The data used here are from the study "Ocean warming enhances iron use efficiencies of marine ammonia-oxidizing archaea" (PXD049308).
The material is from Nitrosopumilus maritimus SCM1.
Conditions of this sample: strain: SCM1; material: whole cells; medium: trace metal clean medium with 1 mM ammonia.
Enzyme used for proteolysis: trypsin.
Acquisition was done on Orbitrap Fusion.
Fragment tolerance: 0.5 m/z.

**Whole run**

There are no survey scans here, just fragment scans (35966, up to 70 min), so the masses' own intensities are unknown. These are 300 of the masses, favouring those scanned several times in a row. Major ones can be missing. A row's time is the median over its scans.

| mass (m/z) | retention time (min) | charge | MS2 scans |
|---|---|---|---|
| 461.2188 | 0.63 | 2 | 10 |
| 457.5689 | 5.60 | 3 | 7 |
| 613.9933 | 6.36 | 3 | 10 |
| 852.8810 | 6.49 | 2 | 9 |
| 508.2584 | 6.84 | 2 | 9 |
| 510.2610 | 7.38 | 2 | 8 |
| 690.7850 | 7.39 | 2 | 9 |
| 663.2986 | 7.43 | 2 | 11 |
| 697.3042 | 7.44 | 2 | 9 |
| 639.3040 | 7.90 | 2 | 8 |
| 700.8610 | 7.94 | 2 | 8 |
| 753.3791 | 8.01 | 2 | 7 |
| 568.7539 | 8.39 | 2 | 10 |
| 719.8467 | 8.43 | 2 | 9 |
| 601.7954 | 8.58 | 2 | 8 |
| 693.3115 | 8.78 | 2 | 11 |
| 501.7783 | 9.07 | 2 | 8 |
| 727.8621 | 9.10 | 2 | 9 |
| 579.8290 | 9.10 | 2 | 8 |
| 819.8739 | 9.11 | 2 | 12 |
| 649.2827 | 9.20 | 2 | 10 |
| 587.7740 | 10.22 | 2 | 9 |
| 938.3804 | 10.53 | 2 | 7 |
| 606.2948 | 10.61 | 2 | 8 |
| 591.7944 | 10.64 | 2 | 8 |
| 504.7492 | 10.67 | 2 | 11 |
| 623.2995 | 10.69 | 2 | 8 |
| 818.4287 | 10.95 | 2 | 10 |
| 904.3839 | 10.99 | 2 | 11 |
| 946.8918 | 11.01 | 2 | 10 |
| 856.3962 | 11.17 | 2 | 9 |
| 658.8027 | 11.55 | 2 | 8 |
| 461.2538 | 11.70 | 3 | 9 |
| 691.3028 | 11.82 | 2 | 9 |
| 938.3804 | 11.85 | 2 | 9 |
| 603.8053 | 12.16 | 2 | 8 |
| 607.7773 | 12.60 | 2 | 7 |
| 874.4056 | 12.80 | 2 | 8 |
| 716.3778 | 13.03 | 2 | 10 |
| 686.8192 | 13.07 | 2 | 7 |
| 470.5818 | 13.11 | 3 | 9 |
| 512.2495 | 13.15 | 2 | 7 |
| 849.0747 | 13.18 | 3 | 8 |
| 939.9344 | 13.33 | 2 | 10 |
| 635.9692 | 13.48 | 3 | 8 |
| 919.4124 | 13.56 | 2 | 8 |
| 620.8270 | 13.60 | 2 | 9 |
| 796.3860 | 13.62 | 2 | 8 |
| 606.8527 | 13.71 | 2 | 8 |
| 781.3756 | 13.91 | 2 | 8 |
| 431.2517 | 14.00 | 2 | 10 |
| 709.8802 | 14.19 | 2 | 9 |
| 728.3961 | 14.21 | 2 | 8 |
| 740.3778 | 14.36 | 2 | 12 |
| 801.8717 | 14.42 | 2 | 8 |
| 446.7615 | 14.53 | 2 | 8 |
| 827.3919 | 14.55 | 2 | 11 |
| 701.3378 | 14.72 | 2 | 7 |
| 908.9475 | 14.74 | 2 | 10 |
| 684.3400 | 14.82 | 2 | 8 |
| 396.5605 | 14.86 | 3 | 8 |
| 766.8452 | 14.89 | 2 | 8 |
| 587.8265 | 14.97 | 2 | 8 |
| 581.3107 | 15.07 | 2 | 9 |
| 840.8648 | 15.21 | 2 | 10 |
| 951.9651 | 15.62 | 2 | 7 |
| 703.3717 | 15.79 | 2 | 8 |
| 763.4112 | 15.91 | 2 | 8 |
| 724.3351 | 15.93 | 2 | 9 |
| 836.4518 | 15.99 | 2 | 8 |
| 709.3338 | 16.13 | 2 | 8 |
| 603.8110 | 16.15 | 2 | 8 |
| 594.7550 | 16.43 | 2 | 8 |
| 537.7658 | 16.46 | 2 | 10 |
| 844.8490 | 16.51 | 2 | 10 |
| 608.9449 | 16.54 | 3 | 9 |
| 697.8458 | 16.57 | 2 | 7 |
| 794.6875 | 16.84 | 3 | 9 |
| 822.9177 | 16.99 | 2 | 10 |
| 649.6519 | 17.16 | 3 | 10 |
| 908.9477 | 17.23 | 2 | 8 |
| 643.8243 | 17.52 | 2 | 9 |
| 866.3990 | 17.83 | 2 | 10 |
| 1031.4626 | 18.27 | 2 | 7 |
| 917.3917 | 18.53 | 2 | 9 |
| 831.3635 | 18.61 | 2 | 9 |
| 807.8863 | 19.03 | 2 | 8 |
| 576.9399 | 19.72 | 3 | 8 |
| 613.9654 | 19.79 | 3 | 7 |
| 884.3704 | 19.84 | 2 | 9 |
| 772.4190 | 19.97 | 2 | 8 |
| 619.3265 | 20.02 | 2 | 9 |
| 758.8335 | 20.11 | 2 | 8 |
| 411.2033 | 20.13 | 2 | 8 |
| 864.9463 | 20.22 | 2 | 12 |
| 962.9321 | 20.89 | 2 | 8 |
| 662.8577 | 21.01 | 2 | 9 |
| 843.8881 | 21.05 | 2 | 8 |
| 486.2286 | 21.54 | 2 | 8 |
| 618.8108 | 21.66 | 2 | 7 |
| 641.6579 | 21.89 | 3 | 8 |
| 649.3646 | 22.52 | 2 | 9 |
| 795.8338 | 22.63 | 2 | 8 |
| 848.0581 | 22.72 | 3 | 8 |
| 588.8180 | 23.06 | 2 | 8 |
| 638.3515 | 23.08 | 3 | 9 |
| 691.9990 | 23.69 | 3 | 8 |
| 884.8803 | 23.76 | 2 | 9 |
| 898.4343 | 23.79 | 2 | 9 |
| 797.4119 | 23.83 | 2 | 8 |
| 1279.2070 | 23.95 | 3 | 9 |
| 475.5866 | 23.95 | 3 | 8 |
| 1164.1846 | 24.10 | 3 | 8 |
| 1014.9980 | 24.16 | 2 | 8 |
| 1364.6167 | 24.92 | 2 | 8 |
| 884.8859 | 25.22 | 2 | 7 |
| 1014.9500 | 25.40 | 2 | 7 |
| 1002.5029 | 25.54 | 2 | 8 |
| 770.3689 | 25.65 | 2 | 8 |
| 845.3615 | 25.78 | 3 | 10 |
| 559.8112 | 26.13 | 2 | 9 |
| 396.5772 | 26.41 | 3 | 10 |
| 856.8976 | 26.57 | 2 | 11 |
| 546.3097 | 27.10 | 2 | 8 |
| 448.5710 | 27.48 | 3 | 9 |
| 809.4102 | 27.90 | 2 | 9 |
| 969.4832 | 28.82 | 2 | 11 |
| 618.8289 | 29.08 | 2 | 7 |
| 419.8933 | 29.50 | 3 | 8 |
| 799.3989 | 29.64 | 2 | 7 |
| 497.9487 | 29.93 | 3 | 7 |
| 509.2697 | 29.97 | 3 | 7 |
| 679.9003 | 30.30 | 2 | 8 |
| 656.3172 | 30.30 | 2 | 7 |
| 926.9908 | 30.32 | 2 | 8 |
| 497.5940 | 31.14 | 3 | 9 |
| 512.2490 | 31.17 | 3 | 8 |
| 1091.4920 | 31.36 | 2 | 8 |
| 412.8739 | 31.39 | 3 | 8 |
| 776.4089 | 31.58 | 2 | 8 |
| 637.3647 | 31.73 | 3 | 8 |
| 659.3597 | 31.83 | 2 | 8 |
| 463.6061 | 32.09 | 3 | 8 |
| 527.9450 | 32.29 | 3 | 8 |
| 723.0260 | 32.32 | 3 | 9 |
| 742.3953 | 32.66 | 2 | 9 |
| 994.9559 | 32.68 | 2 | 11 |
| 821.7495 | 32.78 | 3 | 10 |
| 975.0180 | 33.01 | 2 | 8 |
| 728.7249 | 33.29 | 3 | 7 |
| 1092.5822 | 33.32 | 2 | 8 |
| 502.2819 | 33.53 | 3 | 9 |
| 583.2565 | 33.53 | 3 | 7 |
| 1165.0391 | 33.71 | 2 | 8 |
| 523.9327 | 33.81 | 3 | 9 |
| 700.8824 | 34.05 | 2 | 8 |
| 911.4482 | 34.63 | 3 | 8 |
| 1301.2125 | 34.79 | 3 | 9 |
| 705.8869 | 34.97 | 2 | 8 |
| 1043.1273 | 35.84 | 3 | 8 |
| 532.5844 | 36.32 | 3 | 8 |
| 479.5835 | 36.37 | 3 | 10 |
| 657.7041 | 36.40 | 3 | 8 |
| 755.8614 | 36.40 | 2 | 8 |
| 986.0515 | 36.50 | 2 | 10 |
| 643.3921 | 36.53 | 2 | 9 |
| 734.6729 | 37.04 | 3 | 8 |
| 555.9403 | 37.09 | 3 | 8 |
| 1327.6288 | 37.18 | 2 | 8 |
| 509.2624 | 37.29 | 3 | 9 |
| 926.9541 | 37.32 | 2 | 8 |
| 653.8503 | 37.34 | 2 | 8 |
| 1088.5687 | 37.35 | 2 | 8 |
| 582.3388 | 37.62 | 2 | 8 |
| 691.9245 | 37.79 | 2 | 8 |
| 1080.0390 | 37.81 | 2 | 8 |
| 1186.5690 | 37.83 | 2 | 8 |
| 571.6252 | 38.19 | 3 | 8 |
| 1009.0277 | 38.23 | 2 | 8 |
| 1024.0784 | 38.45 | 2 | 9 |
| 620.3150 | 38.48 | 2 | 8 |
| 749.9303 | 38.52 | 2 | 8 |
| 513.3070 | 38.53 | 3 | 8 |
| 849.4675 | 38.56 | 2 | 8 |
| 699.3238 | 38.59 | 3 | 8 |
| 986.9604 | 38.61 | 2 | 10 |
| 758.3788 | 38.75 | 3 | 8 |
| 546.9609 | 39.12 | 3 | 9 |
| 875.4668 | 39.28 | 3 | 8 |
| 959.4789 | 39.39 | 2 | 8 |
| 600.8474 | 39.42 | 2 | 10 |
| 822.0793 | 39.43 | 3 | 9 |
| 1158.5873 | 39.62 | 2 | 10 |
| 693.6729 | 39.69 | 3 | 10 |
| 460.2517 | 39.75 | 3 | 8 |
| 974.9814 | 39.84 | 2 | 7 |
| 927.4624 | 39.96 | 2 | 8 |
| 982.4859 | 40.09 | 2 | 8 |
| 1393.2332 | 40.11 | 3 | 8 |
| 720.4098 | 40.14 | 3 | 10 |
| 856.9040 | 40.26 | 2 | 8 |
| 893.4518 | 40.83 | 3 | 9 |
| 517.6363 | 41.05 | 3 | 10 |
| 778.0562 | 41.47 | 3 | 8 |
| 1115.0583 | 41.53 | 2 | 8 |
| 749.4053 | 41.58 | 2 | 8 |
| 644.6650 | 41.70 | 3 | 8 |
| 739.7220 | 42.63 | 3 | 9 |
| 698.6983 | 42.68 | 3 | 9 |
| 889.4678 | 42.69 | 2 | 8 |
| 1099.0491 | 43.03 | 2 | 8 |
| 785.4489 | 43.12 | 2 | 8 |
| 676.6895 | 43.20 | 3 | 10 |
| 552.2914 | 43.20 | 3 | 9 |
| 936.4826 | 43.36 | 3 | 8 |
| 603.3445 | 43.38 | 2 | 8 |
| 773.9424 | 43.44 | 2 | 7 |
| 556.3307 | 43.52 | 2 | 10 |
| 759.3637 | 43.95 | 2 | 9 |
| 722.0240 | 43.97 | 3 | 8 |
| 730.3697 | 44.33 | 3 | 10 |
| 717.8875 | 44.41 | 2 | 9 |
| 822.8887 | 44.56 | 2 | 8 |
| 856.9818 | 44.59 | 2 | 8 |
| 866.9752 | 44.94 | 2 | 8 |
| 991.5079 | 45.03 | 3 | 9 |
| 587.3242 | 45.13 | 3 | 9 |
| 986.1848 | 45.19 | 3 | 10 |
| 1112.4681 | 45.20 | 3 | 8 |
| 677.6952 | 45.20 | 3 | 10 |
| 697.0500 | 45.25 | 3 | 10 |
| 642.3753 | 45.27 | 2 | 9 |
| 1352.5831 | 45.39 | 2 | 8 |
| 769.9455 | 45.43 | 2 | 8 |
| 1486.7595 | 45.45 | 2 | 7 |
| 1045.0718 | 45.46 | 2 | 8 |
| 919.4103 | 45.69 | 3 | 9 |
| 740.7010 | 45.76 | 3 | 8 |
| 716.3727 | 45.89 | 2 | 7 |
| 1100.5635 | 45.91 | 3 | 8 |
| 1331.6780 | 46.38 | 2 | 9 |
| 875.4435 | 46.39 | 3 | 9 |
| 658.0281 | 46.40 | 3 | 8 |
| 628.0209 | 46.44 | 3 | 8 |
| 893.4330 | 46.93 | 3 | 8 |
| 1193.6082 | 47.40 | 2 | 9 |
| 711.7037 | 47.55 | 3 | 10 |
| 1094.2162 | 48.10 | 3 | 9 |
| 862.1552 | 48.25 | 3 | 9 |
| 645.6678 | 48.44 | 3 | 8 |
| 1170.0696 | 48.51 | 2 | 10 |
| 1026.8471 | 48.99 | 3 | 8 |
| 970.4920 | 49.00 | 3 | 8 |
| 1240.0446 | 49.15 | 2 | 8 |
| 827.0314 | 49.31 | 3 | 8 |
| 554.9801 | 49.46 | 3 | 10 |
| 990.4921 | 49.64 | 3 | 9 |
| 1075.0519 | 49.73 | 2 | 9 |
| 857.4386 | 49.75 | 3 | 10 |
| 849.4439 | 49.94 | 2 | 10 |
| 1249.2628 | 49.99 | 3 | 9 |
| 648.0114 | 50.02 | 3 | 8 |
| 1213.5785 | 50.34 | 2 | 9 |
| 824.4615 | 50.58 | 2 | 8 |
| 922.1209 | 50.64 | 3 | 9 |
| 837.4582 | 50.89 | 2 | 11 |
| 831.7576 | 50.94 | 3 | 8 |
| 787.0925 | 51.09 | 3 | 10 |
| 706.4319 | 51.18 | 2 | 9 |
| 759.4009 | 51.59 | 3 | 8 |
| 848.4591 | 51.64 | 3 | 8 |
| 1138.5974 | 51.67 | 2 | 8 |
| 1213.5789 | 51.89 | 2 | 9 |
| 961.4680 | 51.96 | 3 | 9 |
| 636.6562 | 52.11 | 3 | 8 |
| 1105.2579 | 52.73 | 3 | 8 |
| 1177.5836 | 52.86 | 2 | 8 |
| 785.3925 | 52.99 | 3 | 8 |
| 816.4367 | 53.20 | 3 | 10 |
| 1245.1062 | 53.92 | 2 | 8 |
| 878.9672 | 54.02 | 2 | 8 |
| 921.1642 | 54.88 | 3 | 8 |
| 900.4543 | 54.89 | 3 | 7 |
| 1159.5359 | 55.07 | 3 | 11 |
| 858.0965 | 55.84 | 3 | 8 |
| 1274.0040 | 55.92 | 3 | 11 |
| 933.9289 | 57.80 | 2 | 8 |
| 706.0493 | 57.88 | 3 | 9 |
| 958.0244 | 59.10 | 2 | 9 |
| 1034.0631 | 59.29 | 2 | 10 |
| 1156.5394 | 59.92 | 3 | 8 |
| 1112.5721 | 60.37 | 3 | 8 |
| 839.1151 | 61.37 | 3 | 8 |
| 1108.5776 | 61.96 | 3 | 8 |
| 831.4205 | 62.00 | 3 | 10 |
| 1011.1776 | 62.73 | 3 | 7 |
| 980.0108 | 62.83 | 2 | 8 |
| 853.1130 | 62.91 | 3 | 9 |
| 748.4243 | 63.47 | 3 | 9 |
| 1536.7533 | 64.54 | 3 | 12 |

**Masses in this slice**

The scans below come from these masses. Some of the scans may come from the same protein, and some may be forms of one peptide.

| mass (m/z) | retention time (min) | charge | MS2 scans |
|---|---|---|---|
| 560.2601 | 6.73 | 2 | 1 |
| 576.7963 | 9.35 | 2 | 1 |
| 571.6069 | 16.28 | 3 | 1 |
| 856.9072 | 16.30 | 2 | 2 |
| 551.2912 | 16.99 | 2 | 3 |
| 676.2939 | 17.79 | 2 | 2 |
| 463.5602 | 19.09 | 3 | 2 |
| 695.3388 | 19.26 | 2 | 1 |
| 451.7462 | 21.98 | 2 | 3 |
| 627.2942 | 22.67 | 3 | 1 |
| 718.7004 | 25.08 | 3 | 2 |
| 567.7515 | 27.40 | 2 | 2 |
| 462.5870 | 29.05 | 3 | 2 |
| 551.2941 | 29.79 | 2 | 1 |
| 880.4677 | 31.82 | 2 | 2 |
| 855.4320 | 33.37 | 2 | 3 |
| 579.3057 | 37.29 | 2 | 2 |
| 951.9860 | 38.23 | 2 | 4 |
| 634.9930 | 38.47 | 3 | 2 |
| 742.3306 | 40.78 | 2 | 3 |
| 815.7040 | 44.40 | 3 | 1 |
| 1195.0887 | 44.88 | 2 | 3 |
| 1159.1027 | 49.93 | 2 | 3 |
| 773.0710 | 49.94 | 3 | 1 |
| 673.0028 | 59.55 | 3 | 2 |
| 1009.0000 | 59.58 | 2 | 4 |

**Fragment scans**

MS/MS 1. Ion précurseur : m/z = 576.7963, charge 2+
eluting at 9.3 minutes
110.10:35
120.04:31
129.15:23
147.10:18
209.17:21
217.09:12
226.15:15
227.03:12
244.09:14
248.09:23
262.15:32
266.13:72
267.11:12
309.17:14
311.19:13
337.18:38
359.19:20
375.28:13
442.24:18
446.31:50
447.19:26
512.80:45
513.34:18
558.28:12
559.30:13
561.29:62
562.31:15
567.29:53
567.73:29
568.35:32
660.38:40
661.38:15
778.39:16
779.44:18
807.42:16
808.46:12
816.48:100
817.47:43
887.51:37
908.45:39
Proposed sequence: GAHAPNVMIDK 99%
Source protein: Radical SAM domain protein (Nmar_0115, A9A154)
Matched peaks:
110.10 → Imm-H
129.15 → b2 or y1-H2O
147.10 → y1
244.09 → y2-H2O
248.09 → b3-H2O
262.15 → y2
266.13 → b3
309.17 → a4
337.18 → b4
375.28 → y3
446.31 → b9++
512.80 → y9++
567.73 → prec-H2O++
778.39 → b8
816.48 → y7
817.47 → y7 isotope
887.51 → y8

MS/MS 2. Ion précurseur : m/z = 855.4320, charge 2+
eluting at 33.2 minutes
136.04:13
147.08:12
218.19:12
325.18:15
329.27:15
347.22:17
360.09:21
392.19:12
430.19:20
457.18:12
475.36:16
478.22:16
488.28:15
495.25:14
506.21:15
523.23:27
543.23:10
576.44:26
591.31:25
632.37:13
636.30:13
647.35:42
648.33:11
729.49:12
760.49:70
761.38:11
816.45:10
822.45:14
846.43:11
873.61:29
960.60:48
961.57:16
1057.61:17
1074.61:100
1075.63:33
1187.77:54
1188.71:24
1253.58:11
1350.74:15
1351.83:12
Proposed sequence: MGGNYLNSIIATQEAK 99%
Source protein: Branched-chain-amino-acid aminotransferase (ilvE, A9A316)
Matched peaks:
136.04 → Imm-Y
147.08 → y1
218.19 → y2 or a3
329.27 → y3-H2O
347.22 → y3
360.09 → b4
475.36 → y4
495.25 → a5
506.21 → b5-NH3
523.23 → b5
576.44 → y5
636.30 → b6
647.35 → y6
648.33 → y6 isotope
760.49 → y7
761.38 → y7 isotope
846.43 → prec-H2O++
873.61 → y8
960.60 → y9
961.57 → y9 isotope
1057.61 → y10-NH3
1074.61 → y10
1075.63 → y10 isotope
1187.77 → y11
1188.71 → y11 isotope
1350.74 → y12
1351.83 → y12 isotope

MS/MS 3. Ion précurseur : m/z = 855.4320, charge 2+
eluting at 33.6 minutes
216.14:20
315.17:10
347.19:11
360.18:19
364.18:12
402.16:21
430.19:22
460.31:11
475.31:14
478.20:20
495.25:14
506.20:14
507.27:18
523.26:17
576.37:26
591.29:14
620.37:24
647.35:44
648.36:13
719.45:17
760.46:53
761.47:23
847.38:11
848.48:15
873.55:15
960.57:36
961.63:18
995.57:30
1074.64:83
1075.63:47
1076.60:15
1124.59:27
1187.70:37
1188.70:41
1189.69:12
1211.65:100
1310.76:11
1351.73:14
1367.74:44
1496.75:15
Same precursor as scan 2 and at about the same time. Shared peaks include that scan's y4, y5, y6, y7, y8, y9, y10 and y11.
Proposed sequence: MGGNYLNSIIATQEAK 99%
Source protein: Branched-chain-amino-acid aminotransferase (ilvE, A9A316)
Matched peaks:
347.19 → y3
360.18 → b4
475.31 → y4
495.25 → a5
506.20 → b5-NH3
523.26 → b5
576.37 → y5
647.35 → y6
648.36 → y6 isotope
760.46 → y7
873.55 → y8
960.57 → y9
961.63 → y9 isotope
1074.64 → y10
1075.63 → y10 isotope
1187.70 → y11

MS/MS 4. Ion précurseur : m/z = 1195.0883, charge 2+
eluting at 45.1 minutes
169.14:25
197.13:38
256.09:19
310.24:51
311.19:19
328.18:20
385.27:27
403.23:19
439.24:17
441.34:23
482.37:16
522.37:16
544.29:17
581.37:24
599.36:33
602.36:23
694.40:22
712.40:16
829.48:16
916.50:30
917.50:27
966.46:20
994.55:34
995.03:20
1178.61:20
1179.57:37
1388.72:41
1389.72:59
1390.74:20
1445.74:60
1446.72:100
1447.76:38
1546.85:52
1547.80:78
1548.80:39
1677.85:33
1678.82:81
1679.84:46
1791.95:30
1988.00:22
Proposed sequence: TATEPVIMTGPIFDSGGLYEYK 99%
Source protein: Uncharacterized protein (Nmar_1676, A9A2P5)
Matched peaks:
256.09 → b3-H2O
310.24 → y2
385.27 → b4-H2O
403.23 → b4
439.24 → y3
482.37 → b5-H2O
581.37 → b6-H2O
599.36 → b6
602.36 → y4
694.40 → b7-H2O
712.40 → b7
829.48 → y7
916.50 → y8
1178.61 → y10
1388.72 → y12
1445.74 → y13
1546.85 → y14
1677.85 → y15

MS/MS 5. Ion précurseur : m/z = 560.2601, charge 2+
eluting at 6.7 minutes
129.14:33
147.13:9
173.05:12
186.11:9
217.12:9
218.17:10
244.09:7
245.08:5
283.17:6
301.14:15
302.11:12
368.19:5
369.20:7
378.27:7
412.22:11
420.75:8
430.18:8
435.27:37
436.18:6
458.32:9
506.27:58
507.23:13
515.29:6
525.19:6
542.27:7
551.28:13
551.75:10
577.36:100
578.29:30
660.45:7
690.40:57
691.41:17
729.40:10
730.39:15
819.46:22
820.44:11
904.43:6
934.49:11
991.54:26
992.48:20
Proposed sequence: GAGDELAAGC(+57.02)AK 99%
Source protein: Radical SAM domain protein (Nmar_0115, A9A154)
Matched peaks:
129.14 → b2
147.13 → y1
186.11 → b3
218.17 → y2
283.17 → b4-H2O
301.14 → b4
378.27 → y3
412.22 → b5-H2O
430.18 → b5
435.27 → y4
436.18 → y4 isotope
506.27 → y5
507.23 → y5 isotope
515.29 → a6
525.19 → b6-H2O
551.28 → prec-H2O++
577.36 → y6
578.29 → y6 isotope
690.40 → y7
691.41 → y7 isotope
819.46 → y8
820.44 → y8 isotope
934.49 → y9
991.54 → y10
992.48 → y10 isotope

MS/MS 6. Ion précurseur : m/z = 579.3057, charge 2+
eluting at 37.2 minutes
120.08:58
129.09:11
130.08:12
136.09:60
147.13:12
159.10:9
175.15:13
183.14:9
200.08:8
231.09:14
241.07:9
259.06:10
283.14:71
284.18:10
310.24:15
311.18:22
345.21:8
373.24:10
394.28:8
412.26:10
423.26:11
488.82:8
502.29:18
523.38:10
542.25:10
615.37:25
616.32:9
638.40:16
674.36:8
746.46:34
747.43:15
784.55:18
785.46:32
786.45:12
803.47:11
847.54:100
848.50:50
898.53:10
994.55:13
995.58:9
Proposed sequence: YFTMLEVVR 99%
Source protein: Radical SAM domain protein (Nmar_0115, A9A154)
Matched peaks:
120.08 → Imm-F
175.15 → y1
283.14 → a2
311.18 → b2
373.24 → y3
394.28 → b3-H2O
412.26 → b3
488.82 → y8-H2O++
502.29 → y4
615.37 → y5
616.32 → y5 isotope
638.40 → b5-H2O
746.46 → y6
747.43 → y6 isotope
785.46 → b6
786.45 → b6 isotope
847.54 → y7
848.50 → y7 isotope
994.55 → y8
995.58 → y8 isotope

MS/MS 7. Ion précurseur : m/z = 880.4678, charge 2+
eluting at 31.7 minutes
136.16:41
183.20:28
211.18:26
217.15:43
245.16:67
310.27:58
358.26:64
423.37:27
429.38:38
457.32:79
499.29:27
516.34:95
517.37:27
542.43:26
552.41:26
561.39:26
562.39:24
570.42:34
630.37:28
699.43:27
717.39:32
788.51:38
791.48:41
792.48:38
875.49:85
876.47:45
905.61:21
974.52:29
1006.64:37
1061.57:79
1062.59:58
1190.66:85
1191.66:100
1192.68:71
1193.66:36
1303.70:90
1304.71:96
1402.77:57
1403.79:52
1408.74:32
Proposed sequence: FPIVLESVSASNPTNGK 99%
Source protein: Uncharacterized protein (Nmar_1676, A9A2P5)
Matched peaks:
217.15 → a2
245.16 → b2
358.26 → b3
429.38 → a4 or y9-H2O++
457.32 → b4
499.29 → y5-NH3
516.34 → y5
517.37 → y5 isotope
542.43 → a5
552.41 → b5-H2O
570.42 → b5
630.37 → y6
699.43 → b6
717.39 → y7
788.51 → y8
875.49 → y9
876.47 → y9 isotope
974.52 → y10
1061.57 → y11
1062.59 → y11 isotope
1190.66 → y12
1303.70 → y13
1402.77 → y14
1403.79 → y14 isotope

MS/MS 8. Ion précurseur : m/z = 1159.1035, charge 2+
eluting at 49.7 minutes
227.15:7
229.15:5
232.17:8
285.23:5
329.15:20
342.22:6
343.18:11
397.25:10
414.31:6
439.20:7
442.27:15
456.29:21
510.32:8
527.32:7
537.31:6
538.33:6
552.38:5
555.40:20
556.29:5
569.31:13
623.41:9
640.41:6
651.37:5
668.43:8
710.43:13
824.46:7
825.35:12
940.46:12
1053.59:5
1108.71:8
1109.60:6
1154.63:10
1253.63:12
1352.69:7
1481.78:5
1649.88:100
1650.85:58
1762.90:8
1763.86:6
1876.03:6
Proposed sequence: VNDILLPAEVVTIDDYSLDGR 99%
Source protein: Uncharacterized protein (Nmar_1676, A9A2P5)
Matched peaks:
232.17 → y2
329.15 → b3
414.31 → a4
442.27 → b4
527.32 → a5
537.31 → b5-H2O
538.33 → b5-NH3
555.40 → b5
556.29 → b5 isotope
640.41 → a6
651.37 → b6-NH3
668.43 → b6
710.43 → y6
825.35 → y7
940.46 → y8
1053.59 → y9
1154.63 → y10
1253.63 → y11
1352.69 → y12
1481.78 → y13
1649.88 → y15
1650.85 → y15 isotope
1762.90 → y16
1763.86 → y16 isotope
1876.03 → y17

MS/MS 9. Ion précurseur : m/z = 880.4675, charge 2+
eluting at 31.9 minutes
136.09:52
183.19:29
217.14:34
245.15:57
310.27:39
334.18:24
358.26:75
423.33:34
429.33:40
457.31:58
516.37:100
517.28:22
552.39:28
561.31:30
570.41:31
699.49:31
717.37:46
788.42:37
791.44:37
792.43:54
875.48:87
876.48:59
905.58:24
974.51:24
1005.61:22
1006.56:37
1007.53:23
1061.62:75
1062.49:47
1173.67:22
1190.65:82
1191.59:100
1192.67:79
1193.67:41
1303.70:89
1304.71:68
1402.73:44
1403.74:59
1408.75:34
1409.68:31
Same precursor as scan 7 and at about the same time. Recurring here: that scan's y7, y8, y9, y10, y11, y12, y13 and y14.
Proposed sequence: FPIVLESVSASNPTNGK 99%
Source protein: Uncharacterized protein (Nmar_1676, A9A2P5)
Matched peaks:
217.14 → a2
245.15 → b2
358.26 → b3
429.33 → a4 or y9-H2O++
457.31 → b4
516.37 → y5
517.28 → y5 isotope
552.39 → b5-H2O
570.41 → b5
699.49 → b6
717.37 → y7
788.42 → y8
875.48 → y9
876.48 → y9 isotope
974.51 → y10
1061.62 → y11
1062.49 → y11 isotope
1173.67 → y12-NH3
1190.65 → y12
1303.70 → y13
1304.71 → y13 isotope
1402.73 → y14

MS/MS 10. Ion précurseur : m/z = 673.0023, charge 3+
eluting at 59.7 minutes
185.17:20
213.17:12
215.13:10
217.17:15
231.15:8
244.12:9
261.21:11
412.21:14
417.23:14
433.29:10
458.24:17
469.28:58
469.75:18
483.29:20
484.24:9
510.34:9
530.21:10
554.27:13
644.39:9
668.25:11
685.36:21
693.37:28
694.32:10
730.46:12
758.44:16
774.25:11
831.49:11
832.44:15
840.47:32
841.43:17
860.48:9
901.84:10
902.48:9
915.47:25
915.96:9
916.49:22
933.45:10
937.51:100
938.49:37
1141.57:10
Proposed sequence: APTNVAMFTFPFGDLFNK 99%
Source protein: Branched-chain-amino-acid aminotransferase (ilvE, A9A316)
Matched peaks:
244.12 → y2-NH3
261.21 → y2
458.24 → b9-H2O++
469.28 → y8++
483.29 → b5
554.27 → b6
668.25 → b7-NH3
685.36 → b7
693.37 → y6
694.32 → y6 isotope
832.44 → b8
840.47 → y7
841.43 → y7 isotope
915.47 → b9-H2O
915.96 → y16-H2O++
933.45 → b9
937.51 → y8
938.49 → y8 isotope

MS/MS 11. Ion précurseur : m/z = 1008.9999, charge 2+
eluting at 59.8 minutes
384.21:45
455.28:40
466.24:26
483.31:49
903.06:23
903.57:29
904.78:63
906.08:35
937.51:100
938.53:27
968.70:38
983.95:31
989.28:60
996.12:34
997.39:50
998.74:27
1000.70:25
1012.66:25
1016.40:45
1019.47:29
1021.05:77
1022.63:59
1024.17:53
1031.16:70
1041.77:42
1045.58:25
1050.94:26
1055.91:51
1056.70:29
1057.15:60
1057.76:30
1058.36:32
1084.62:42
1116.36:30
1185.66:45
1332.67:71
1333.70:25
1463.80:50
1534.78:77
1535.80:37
Proposed sequence: APTNVAMFTFPFGDLFNK 90%
Source protein: Branched-chain-amino-acid aminotransferase (ilvE, A9A316)
Matched peaks:
384.21 → b4
455.28 → a5
466.24 → b5-NH3
483.31 → b5
937.51 → y8
938.53 → y8 isotope
1084.62 → y9
1185.66 → y10
1332.67 → y11
1333.70 → y11 isotope
1463.80 → y12
1534.78 → y13
1535.80 → y13 isotope

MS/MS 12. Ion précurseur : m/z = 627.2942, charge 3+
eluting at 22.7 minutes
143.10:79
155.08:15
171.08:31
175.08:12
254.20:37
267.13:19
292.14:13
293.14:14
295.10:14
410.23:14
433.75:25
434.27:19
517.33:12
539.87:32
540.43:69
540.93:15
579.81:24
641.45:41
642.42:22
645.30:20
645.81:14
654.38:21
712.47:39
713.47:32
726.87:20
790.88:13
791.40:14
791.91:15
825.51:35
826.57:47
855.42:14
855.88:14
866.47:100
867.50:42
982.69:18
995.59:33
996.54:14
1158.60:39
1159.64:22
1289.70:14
Proposed sequence: GLEGAYMYEPDHTQIR 99%
Source protein: Radical SAM domain protein (Nmar_0115, A9A154)
Matched peaks:
143.10 → a2
171.08 → b2
175.08 → y1
410.23 → b5-H2O
433.75 → y7++
517.33 → y4
579.81 → y9++
645.30 → y10++
654.38 → y5
726.87 → y11++
790.88 → y13++
855.88 → y14++
866.47 → y7
867.50 → y7 isotope
995.59 → y8
996.54 → y8 isotope
1158.60 → y9
1159.64 → y9 isotope
1289.70 → y10

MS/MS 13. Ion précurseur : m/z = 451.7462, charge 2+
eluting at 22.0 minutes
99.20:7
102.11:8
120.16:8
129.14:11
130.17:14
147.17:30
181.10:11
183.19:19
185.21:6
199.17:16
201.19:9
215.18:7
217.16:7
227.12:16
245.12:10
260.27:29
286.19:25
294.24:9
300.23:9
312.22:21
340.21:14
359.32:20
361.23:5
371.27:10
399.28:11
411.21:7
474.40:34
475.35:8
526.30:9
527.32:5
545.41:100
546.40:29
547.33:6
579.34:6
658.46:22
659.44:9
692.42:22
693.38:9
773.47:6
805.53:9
Proposed sequence: EDIADVIK 99%
Source protein: Radical SAM domain protein (Nmar_0115, A9A154)
Matched peaks:
102.11 → a1
129.14 → y1-H2O
130.17 → y1-NH3
147.17 → y1
217.16 → a2
227.12 → b2-H2O
245.12 → b2
260.27 → y2
340.21 → b3-H2O
359.32 → y3
411.21 → b4-H2O
474.40 → y4
475.35 → y4 isotope
526.30 → b5-H2O
545.41 → y5
546.40 → y5 isotope
658.46 → y6
659.44 → y6 isotope
773.47 → y7

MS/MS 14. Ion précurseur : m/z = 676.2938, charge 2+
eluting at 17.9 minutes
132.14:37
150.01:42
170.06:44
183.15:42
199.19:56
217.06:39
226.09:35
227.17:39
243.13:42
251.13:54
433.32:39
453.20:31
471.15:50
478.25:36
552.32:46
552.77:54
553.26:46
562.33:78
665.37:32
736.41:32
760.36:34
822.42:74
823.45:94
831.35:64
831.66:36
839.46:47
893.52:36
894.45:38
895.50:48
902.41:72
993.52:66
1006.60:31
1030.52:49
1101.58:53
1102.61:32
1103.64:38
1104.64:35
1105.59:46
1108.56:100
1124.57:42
Proposed sequence: SEMFHQAAQATM 99%
Source protein: Radical SAM domain protein (Nmar_0115, A9A154)
Matched peaks:
150.01 → y1
217.06 → b2
251.13 → y2
760.36 → b6
831.35 → b7
902.41 → b8
1030.52 → b9
1101.58 → b10
1102.61 → b10 isotope

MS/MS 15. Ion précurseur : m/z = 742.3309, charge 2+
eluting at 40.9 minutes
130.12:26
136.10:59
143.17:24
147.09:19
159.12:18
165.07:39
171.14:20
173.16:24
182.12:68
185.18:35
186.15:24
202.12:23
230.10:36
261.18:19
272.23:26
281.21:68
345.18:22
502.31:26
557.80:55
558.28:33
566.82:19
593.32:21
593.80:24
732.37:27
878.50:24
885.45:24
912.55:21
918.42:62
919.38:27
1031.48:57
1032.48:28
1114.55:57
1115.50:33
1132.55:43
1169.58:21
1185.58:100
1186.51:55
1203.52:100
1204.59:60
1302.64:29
Proposed sequence: NDDYSHWLTAVY 99%
Source protein: Branched-chain-amino-acid aminotransferase (ilvE, A9A316)
Matched peaks:
136.10 → Imm-Y
159.12 → Imm-W
182.12 → y1
202.12 → a2
230.10 → b2
281.21 → y2
345.18 → b3
566.82 → b9++
732.37 → b6
918.42 → b7
919.38 → b7 isotope
1031.48 → b8
1032.48 → b8 isotope
1114.55 → b9-H2O
1115.50 → b9-H2O isotope
1132.55 → b9
1185.58 → b10-H2O
1186.51 → b10-H2O isotope
1203.52 → b10
1204.59 → b10 isotope
1302.64 → b11

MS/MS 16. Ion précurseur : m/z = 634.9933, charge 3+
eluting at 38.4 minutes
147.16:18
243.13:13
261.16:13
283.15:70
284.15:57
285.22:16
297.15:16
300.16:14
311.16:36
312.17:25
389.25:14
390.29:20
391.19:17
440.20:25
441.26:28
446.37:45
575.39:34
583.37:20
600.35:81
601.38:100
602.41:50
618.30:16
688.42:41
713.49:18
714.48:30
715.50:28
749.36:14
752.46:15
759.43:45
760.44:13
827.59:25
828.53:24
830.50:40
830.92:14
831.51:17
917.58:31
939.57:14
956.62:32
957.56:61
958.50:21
Proposed sequence: EGQMATPSLASAALEGITR 99%
Source protein: Branched-chain-amino-acid aminotransferase (ilvE, A9A316)
Matched peaks:
297.15 → b3-H2O
389.25 → y3
446.37 → y4
575.39 → y5
600.35 → b6-H2O
618.30 → b6
688.42 → y6
759.43 → y7
760.44 → y7 isotope
830.50 → y8
917.58 → y9

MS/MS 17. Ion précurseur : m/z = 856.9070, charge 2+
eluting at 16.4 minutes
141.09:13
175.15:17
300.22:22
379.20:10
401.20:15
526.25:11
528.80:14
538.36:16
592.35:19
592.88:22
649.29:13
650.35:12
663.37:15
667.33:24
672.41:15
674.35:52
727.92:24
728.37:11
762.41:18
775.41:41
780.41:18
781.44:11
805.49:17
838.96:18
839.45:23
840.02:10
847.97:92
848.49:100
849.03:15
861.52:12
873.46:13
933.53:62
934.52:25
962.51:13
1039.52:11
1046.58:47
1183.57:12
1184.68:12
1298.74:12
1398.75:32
Proposed sequence: EEGVDHIQMNTNGIR 99%
Source protein: Radical SAM domain protein (Nmar_0115, A9A154)
Matched peaks:
175.15 → y1
592.35 → y10++
649.29 → b6-H2O
667.33 → b6
674.35 → y6
727.92 → y13++
762.41 → b7-H2O
780.41 → b7
781.44 → b7 isotope
805.49 → y7
847.97 → prec-H2O++
933.53 → y8
934.52 → y8 isotope
1039.52 → b9
1046.58 → y9
1183.57 → y10
1298.74 → y11

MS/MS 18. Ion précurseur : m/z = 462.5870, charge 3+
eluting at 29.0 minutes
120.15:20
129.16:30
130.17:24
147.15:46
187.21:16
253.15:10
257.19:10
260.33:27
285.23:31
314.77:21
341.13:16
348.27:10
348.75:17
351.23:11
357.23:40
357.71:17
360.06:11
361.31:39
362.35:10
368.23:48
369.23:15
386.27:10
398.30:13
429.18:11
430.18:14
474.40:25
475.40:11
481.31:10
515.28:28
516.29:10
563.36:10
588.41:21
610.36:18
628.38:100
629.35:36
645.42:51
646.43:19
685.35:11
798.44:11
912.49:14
Proposed sequence: LFHDDLGNLTIK 99%
Source protein: Uncharacterized protein (Nmar_1676, A9A2P5)
Matched peaks:
120.15 → Imm-F
129.16 → y1-H2O
147.15 → y1
257.19 → b4++
260.33 → y2
361.31 → y3
362.35 → y3 isotope
398.30 → b3
474.40 → y4
475.40 → y4 isotope
563.36 → y10++
588.41 → y5
610.36 → b5-H2O
628.38 → b5
629.35 → b5 isotope
645.42 → y6
646.43 → y6 isotope
798.44 → b7
912.49 → b8

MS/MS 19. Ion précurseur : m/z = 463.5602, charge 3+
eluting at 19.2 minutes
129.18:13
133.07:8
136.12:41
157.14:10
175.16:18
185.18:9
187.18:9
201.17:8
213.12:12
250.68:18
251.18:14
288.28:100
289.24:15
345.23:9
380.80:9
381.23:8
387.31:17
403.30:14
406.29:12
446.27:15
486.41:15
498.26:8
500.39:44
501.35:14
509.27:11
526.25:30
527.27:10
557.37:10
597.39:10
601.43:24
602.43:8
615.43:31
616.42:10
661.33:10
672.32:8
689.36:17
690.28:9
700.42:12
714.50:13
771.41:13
Proposed sequence: C(+57.02)DIHYVTPDLR 99%
Source protein: Radical SAM domain protein (Nmar_0115, A9A154)
Matched peaks:
133.07 → a1
136.12 → Imm-Y
157.14 → y1-H2O
175.16 → y1
250.68 → y4++
288.28 → y2
345.23 → b5++
403.30 → y3
498.26 → a4
500.39 → y4
501.35 → y4 isotope
526.25 → b4
527.27 → b4 isotope
557.37 → y9++
601.43 → y5
602.43 → y5 isotope
672.32 → b5-NH3
689.36 → b5
690.28 → b5 isotope
700.42 → y6

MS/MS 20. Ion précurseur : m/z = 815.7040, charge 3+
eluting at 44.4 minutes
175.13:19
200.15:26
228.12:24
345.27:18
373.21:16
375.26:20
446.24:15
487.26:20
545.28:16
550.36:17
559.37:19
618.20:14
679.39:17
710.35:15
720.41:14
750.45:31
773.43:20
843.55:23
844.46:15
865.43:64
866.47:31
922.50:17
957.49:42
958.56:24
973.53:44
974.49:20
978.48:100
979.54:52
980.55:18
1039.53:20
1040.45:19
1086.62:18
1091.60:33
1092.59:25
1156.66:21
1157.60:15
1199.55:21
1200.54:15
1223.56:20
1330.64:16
Proposed sequence: FTQSIC(+57.02)PDC(+57.02)NMILDAEVFER 90%
Source protein: Radical SAM domain protein (Nmar_0115, A9A154)
Matched peaks:
175.13 → y1
446.24 → b4-H2O
550.36 → y4
559.37 → b5-H2O
679.39 → y5
720.41 → b6-NH3
750.45 → y6
865.43 → y7
866.47 → y7 isotope
978.48 → y8
979.54 → y8 isotope
1091.60 → y9
1092.59 → y9 isotope
1223.56 → b10

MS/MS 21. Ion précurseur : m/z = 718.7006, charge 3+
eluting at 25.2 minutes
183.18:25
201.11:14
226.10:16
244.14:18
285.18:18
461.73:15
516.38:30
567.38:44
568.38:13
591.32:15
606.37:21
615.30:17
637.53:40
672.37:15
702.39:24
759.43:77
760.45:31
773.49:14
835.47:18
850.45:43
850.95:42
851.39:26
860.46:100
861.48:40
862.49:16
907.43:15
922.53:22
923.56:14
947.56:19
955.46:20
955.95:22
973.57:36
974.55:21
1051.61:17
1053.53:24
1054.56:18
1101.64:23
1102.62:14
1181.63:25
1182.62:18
Proposed sequence: AERPIPGNSMQITGGEPMLR 99%
Source protein: Radical SAM domain protein (Nmar_0115, A9A154)
Matched peaks:
183.18 → b2-H2O
201.11 → b2
461.73 → b9++
516.38 → y4
567.38 → b5
568.38 → b5 isotope
591.32 → b11++
702.39 → y6
759.43 → y7
760.45 → y7 isotope
835.47 → b8
850.45 → y16++
860.46 → y8
861.48 → y8 isotope
922.53 → b9
923.56 → b9 isotope
955.46 → y9-H2O
973.57 → y9
974.55 → y9 isotope
1053.53 → b10
1054.56 → b10 isotope
1101.64 → y10
1102.62 → y10 isotope
1181.63 → b11
1182.62 → b11 isotope

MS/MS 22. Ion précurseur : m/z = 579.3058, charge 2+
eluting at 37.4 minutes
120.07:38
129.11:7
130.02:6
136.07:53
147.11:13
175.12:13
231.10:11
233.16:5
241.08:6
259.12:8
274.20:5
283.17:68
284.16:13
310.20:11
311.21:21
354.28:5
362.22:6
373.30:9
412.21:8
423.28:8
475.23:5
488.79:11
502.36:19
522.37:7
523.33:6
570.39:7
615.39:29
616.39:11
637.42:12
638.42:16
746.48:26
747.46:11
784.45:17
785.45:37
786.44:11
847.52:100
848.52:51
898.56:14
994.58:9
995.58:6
Same precursor as scan 6 and at about the same time. The peaks in common include that scan's b6, y1, y3, y4, y5, y6, y7 and y8.
Proposed sequence: YFTMLEVVR 99%
Source protein: Radical SAM domain protein (Nmar_0115, A9A154)
Matched peaks:
120.07 → Imm-F
175.12 → y1
274.20 → y2
283.17 → a2
311.21 → b2
373.30 → y3
412.21 → b3
488.79 → y8-H2O++
502.36 → y4
570.39 → prec-H2O++
615.39 → y5
616.39 → y5 isotope
638.42 → b5-H2O
746.48 → y6
747.46 → y6 isotope
785.45 → b6
786.44 → b6 isotope
847.52 → y7
848.52 → y7 isotope
994.58 → y8
995.58 → y8 isotope

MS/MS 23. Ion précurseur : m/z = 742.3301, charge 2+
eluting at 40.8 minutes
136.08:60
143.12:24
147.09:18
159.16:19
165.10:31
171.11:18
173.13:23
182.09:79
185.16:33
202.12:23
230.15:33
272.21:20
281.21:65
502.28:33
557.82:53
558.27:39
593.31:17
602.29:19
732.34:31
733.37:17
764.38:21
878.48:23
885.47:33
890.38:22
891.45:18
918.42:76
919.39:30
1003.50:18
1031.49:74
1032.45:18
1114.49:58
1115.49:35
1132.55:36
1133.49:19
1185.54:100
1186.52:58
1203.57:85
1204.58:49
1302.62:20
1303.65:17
Same precursor as scan 15 and at about the same time. Shared peaks include that scan's b6, b7, b8, b9, b10, b11, y1 and y2.
Proposed sequence: NDDYSHWLTAVY 99%
Source protein: Branched-chain-amino-acid aminotransferase (ilvE, A9A316)
Matched peaks:
136.08 → Imm-Y
159.16 → Imm-W
182.09 → y1
202.12 → a2
230.15 → b2
281.21 → y2
593.31 → b10-H2O++
602.29 → b10++
732.34 → b6
890.38 → a7
918.42 → b7
919.39 → b7 isotope
1003.50 → a8
1031.49 → b8
1032.45 → b8 isotope
1114.49 → b9-H2O
1115.49 → b9-H2O isotope
1132.55 → b9
1133.49 → b9 isotope
1185.54 → b10-H2O
1186.52 → b10-H2O isotope
1203.57 → b10
1204.58 → b10 isotope
1302.62 → b11
1303.65 → b11 isotope

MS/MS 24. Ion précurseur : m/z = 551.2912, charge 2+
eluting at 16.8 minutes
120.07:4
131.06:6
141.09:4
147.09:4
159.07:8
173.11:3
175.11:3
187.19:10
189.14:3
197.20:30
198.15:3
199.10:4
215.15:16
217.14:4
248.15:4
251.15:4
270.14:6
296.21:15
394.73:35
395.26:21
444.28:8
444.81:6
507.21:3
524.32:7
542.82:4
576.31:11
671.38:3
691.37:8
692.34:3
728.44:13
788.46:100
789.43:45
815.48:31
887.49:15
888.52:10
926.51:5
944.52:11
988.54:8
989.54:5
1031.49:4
Proposed sequence: ITVPDC(+57.02)IQR 99%
Source protein: Radical SAM domain protein (Nmar_0115, A9A154)
Matched peaks:
175.11 → y1
187.19 → a2
197.20 → b2-H2O
215.15 → b2
296.21 → b3-H2O
394.73 → y6++
444.28 → y7++
576.31 → y4
691.37 → y5
692.34 → y5 isotope
788.46 → y6
789.43 → y6 isotope
887.49 → y7
888.52 → y7 isotope
988.54 → y8
989.54 → y8 isotope

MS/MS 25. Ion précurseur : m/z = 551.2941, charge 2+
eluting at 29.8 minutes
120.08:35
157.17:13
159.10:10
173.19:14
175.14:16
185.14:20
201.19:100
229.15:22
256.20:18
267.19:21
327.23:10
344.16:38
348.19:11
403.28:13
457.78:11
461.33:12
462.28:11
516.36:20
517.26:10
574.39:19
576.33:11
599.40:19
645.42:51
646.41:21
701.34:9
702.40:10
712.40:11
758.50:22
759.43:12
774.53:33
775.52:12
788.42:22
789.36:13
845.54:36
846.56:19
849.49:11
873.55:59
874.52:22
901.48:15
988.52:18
Proposed sequence: DLDIEIVER 99%
Source protein: Branched-chain-amino-acid aminotransferase (ilvE, A9A316)
Matched peaks:
157.17 → y1-H2O
175.14 → y1
201.19 → a2
229.15 → b2
344.16 → b3
403.28 → y3
516.36 → y4
645.42 → y5
646.41 → y5 isotope
758.50 → y6
759.43 → y6 isotope
873.55 → y7
874.52 → y7 isotope

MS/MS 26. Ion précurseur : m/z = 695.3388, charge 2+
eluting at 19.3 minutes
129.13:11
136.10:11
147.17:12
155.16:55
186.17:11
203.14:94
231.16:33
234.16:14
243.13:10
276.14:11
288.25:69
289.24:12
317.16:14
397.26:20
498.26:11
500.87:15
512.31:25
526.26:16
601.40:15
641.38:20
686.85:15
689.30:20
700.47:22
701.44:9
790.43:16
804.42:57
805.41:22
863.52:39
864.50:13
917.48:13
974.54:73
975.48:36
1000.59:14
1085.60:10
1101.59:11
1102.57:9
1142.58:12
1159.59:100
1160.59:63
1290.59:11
Proposed sequence: C(+57.02)DIHYVTPDLR via the M+1 peak 99%
Source protein: Radical SAM domain protein (Nmar_0115, A9A154)
Matched peaks:
136.10 → Imm-Y
276.14 → b2
288.25 → y2
498.26 → a4
500.87 → y8++
526.26 → b4
601.40 → y5
689.30 → b5
700.47 → y6
701.44 → y6 isotope
863.52 → y7
864.50 → y7 isotope
1000.59 → y8
1101.59 → b9
1102.57 → b9 isotope

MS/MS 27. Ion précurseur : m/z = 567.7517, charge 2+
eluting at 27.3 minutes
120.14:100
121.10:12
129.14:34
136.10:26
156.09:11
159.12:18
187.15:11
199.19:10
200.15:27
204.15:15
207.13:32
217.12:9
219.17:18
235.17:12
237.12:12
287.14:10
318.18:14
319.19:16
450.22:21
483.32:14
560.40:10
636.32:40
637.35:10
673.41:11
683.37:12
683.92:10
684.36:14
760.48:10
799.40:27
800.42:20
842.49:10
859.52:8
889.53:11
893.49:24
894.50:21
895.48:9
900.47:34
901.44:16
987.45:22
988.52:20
Proposed sequence: FSTYWMDGK 99%
Source protein: Radical SAM domain protein (Nmar_0115, A9A154)
Matched peaks:
129.14 → y1-H2O
136.10 → Imm-Y
159.12 → Imm-W
187.15 → y2-NH3
204.15 → y2
207.13 → a2
217.12 → b2-H2O
235.17 → b2
318.18 → b3-H2O
319.19 → y3
450.22 → y4
636.32 → y5
637.35 → y5 isotope
799.40 → y6
900.47 → y7
901.44 → y7 isotope
987.45 → y8

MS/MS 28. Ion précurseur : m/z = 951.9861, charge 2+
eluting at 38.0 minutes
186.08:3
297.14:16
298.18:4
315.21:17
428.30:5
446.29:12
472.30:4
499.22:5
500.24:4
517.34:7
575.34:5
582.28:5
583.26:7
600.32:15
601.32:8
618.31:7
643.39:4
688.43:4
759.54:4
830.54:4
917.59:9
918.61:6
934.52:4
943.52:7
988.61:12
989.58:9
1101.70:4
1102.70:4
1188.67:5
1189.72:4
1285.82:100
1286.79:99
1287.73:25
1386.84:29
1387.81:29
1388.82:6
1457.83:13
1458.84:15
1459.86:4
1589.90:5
The same neutral mass as scan 16, at another charge and at about the same time. Shared peaks include that scan's b6, y5, y6, y7, y8 and y9.
Proposed sequence: EGQMATPSLASAALEGITR 99%
Source protein: Branched-chain-amino-acid aminotransferase (ilvE, A9A316)
Matched peaks:
297.14 → b3-H2O
315.21 → b3
446.29 → y4 or b4
499.22 → b5-H2O
517.34 → b5
575.34 → y5
600.32 → b6-H2O
618.31 → b6
643.39 → y13++
688.43 → y6
759.54 → y7
830.54 → y8
917.59 → y9
918.61 → y9 isotope
988.61 → y10
989.58 → y10 isotope
1101.70 → y11
1188.67 → y12
1189.72 → y12 isotope
1285.82 → y13
1286.79 → y13 isotope
1386.84 → y14
1387.81 → y14 isotope
1457.83 → y15

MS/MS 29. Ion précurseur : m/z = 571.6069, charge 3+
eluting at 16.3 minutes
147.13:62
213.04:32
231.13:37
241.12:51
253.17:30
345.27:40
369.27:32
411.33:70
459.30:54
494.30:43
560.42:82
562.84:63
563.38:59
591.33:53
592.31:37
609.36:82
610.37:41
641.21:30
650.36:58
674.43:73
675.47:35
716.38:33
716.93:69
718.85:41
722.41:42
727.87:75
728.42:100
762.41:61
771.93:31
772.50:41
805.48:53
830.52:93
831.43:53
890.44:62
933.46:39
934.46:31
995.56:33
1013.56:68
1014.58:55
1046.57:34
Same neutral mass as scan 17, in a different charge state and at about the same time. Recurring here: scan 17's y6, y7, y8, y9 and y13++.
Proposed sequence: EEGVDHIQMNTNGIR 99%
Source protein: Radical SAM domain protein (Nmar_0115, A9A154)
Matched peaks:
231.13 → a2
345.27 → y3
459.30 → y4
560.42 → y5
641.21 → y11-H2O++
674.43 → y6
675.47 → y6 isotope
727.87 → y13++
805.48 → y7
933.46 → y8
1046.57 → y9

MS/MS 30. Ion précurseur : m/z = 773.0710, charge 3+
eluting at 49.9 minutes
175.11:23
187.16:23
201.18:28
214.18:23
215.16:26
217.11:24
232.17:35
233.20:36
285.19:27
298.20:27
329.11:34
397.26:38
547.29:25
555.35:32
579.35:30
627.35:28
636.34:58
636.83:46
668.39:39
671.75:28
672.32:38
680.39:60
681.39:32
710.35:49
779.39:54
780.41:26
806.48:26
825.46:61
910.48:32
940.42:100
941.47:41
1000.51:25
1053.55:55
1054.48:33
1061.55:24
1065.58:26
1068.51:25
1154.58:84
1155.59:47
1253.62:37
The same neutral mass as scan 8, in a different charge state and at about the same time. The peaks in common include that scan's b5, b6, y2, y6, y8, y9, y10 and y11.
Proposed sequence: VNDILLPAEVVTIDDYSLDGR 99%
Source protein: Uncharacterized protein (Nmar_1676, A9A2P5)
Matched peaks:
175.11 → y1
214.18 → b2
215.16 → y2-NH3
232.17 → y2
329.11 → b3
547.29 → y5
555.35 → b5
627.35 → y11++
668.39 → b6
680.39 → b13-H2O++
710.35 → y6
825.46 → y7 or y15++
940.42 → y8
941.47 → y8 isotope
1053.55 → y9
1054.48 → y9 isotope
1154.58 → y10
1155.59 → y10 isotope
1253.62 → y11

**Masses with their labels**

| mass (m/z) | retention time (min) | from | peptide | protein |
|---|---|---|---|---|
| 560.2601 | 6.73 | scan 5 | GAGDELAAGC(+57.02)AK | Radical SAM domain protein (A9A154) |
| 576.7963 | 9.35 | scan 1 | GAHAPNVMIDK | Radical SAM domain protein (A9A154) |
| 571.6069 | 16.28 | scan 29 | EEGVDHIQMNTNGIR | Radical SAM domain protein (A9A154) |
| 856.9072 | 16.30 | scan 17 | EEGVDHIQMNTNGIR | Radical SAM domain protein (A9A154) |
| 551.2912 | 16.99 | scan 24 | ITVPDC(+57.02)IQR | Radical SAM domain protein (A9A154) |
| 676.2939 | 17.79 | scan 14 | SEMFHQAAQATM | Radical SAM domain protein (A9A154) |
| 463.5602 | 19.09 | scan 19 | C(+57.02)DIHYVTPDLR | Radical SAM domain protein (A9A154) |
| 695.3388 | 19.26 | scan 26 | C(+57.02)DIHYVTPDLR via the M+1 peak | Radical SAM domain protein (A9A154) |
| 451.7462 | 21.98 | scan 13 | EDIADVIK | Radical SAM domain protein (A9A154) |
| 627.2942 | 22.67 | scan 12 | GLEGAYMYEPDHTQIR | Radical SAM domain protein (A9A154) |
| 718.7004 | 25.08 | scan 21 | AERPIPGNSMQITGGEPMLR | Radical SAM domain protein (A9A154) |
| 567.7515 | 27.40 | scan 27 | FSTYWMDGK | Radical SAM domain protein (A9A154) |
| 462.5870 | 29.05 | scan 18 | LFHDDLGNLTIK | Uncharacterized protein (A9A2P5) |
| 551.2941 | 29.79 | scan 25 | DLDIEIVER | ilvE |
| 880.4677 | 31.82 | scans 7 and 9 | FPIVLESVSASNPTNGK | Uncharacterized protein (A9A2P5) |
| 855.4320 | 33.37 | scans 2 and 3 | MGGNYLNSIIATQEAK | ilvE |
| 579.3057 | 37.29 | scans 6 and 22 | YFTMLEVVR | Radical SAM domain protein (A9A154) |
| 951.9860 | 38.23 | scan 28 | EGQMATPSLASAALEGITR | ilvE |
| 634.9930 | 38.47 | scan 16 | EGQMATPSLASAALEGITR | ilvE |
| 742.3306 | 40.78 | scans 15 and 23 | NDDYSHWLTAVY | ilvE |
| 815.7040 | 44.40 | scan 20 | FTQSIC(+57.02)PDC(+57.02)NMILDAEVFER | Radical SAM domain protein (A9A154) |
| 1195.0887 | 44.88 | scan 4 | TATEPVIMTGPIFDSGGLYEYK | Uncharacterized protein (A9A2P5) |
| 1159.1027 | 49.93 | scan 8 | VNDILLPAEVVTIDDYSLDGR | Uncharacterized protein (A9A2P5) |
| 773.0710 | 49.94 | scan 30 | VNDILLPAEVVTIDDYSLDGR | Uncharacterized protein (A9A2P5) |
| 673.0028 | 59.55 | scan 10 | APTNVAMFTFPFGDLFNK | ilvE |
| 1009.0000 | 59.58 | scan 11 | APTNVAMFTFPFGDLFNK | ilvE |

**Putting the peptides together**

- Scans 1, 5, 6, 12, 13, 14, 17, 19, 20, 21, 22, 24, 26, 27 and 29: 12 peptides of Radical SAM domain protein (Nmar_0115, A9A154). These scans cover residues 27-46, 76-95, 137-152, 160-187, 191-205, 310-318, 407-415, 477-487 and 536-559 of its 559 residues.
- Scans 2, 3, 10, 11, 15, 16, 23, 25 and 28: 5 peptides of Branched-chain-amino-acid aminotransferase (ilvE, A9A316). These scans cover residues 117-134, 158-173, 202-220, 229-237 and 294-305 of its 305 residues.
- Scans 4, 7, 8, 9, 18 and 30: 4 peptides of Uncharacterized protein (Nmar_1676, A9A2P5). These scans cover residues 94-105, 130-151, 253-273 and 428-444 of its 573 residues.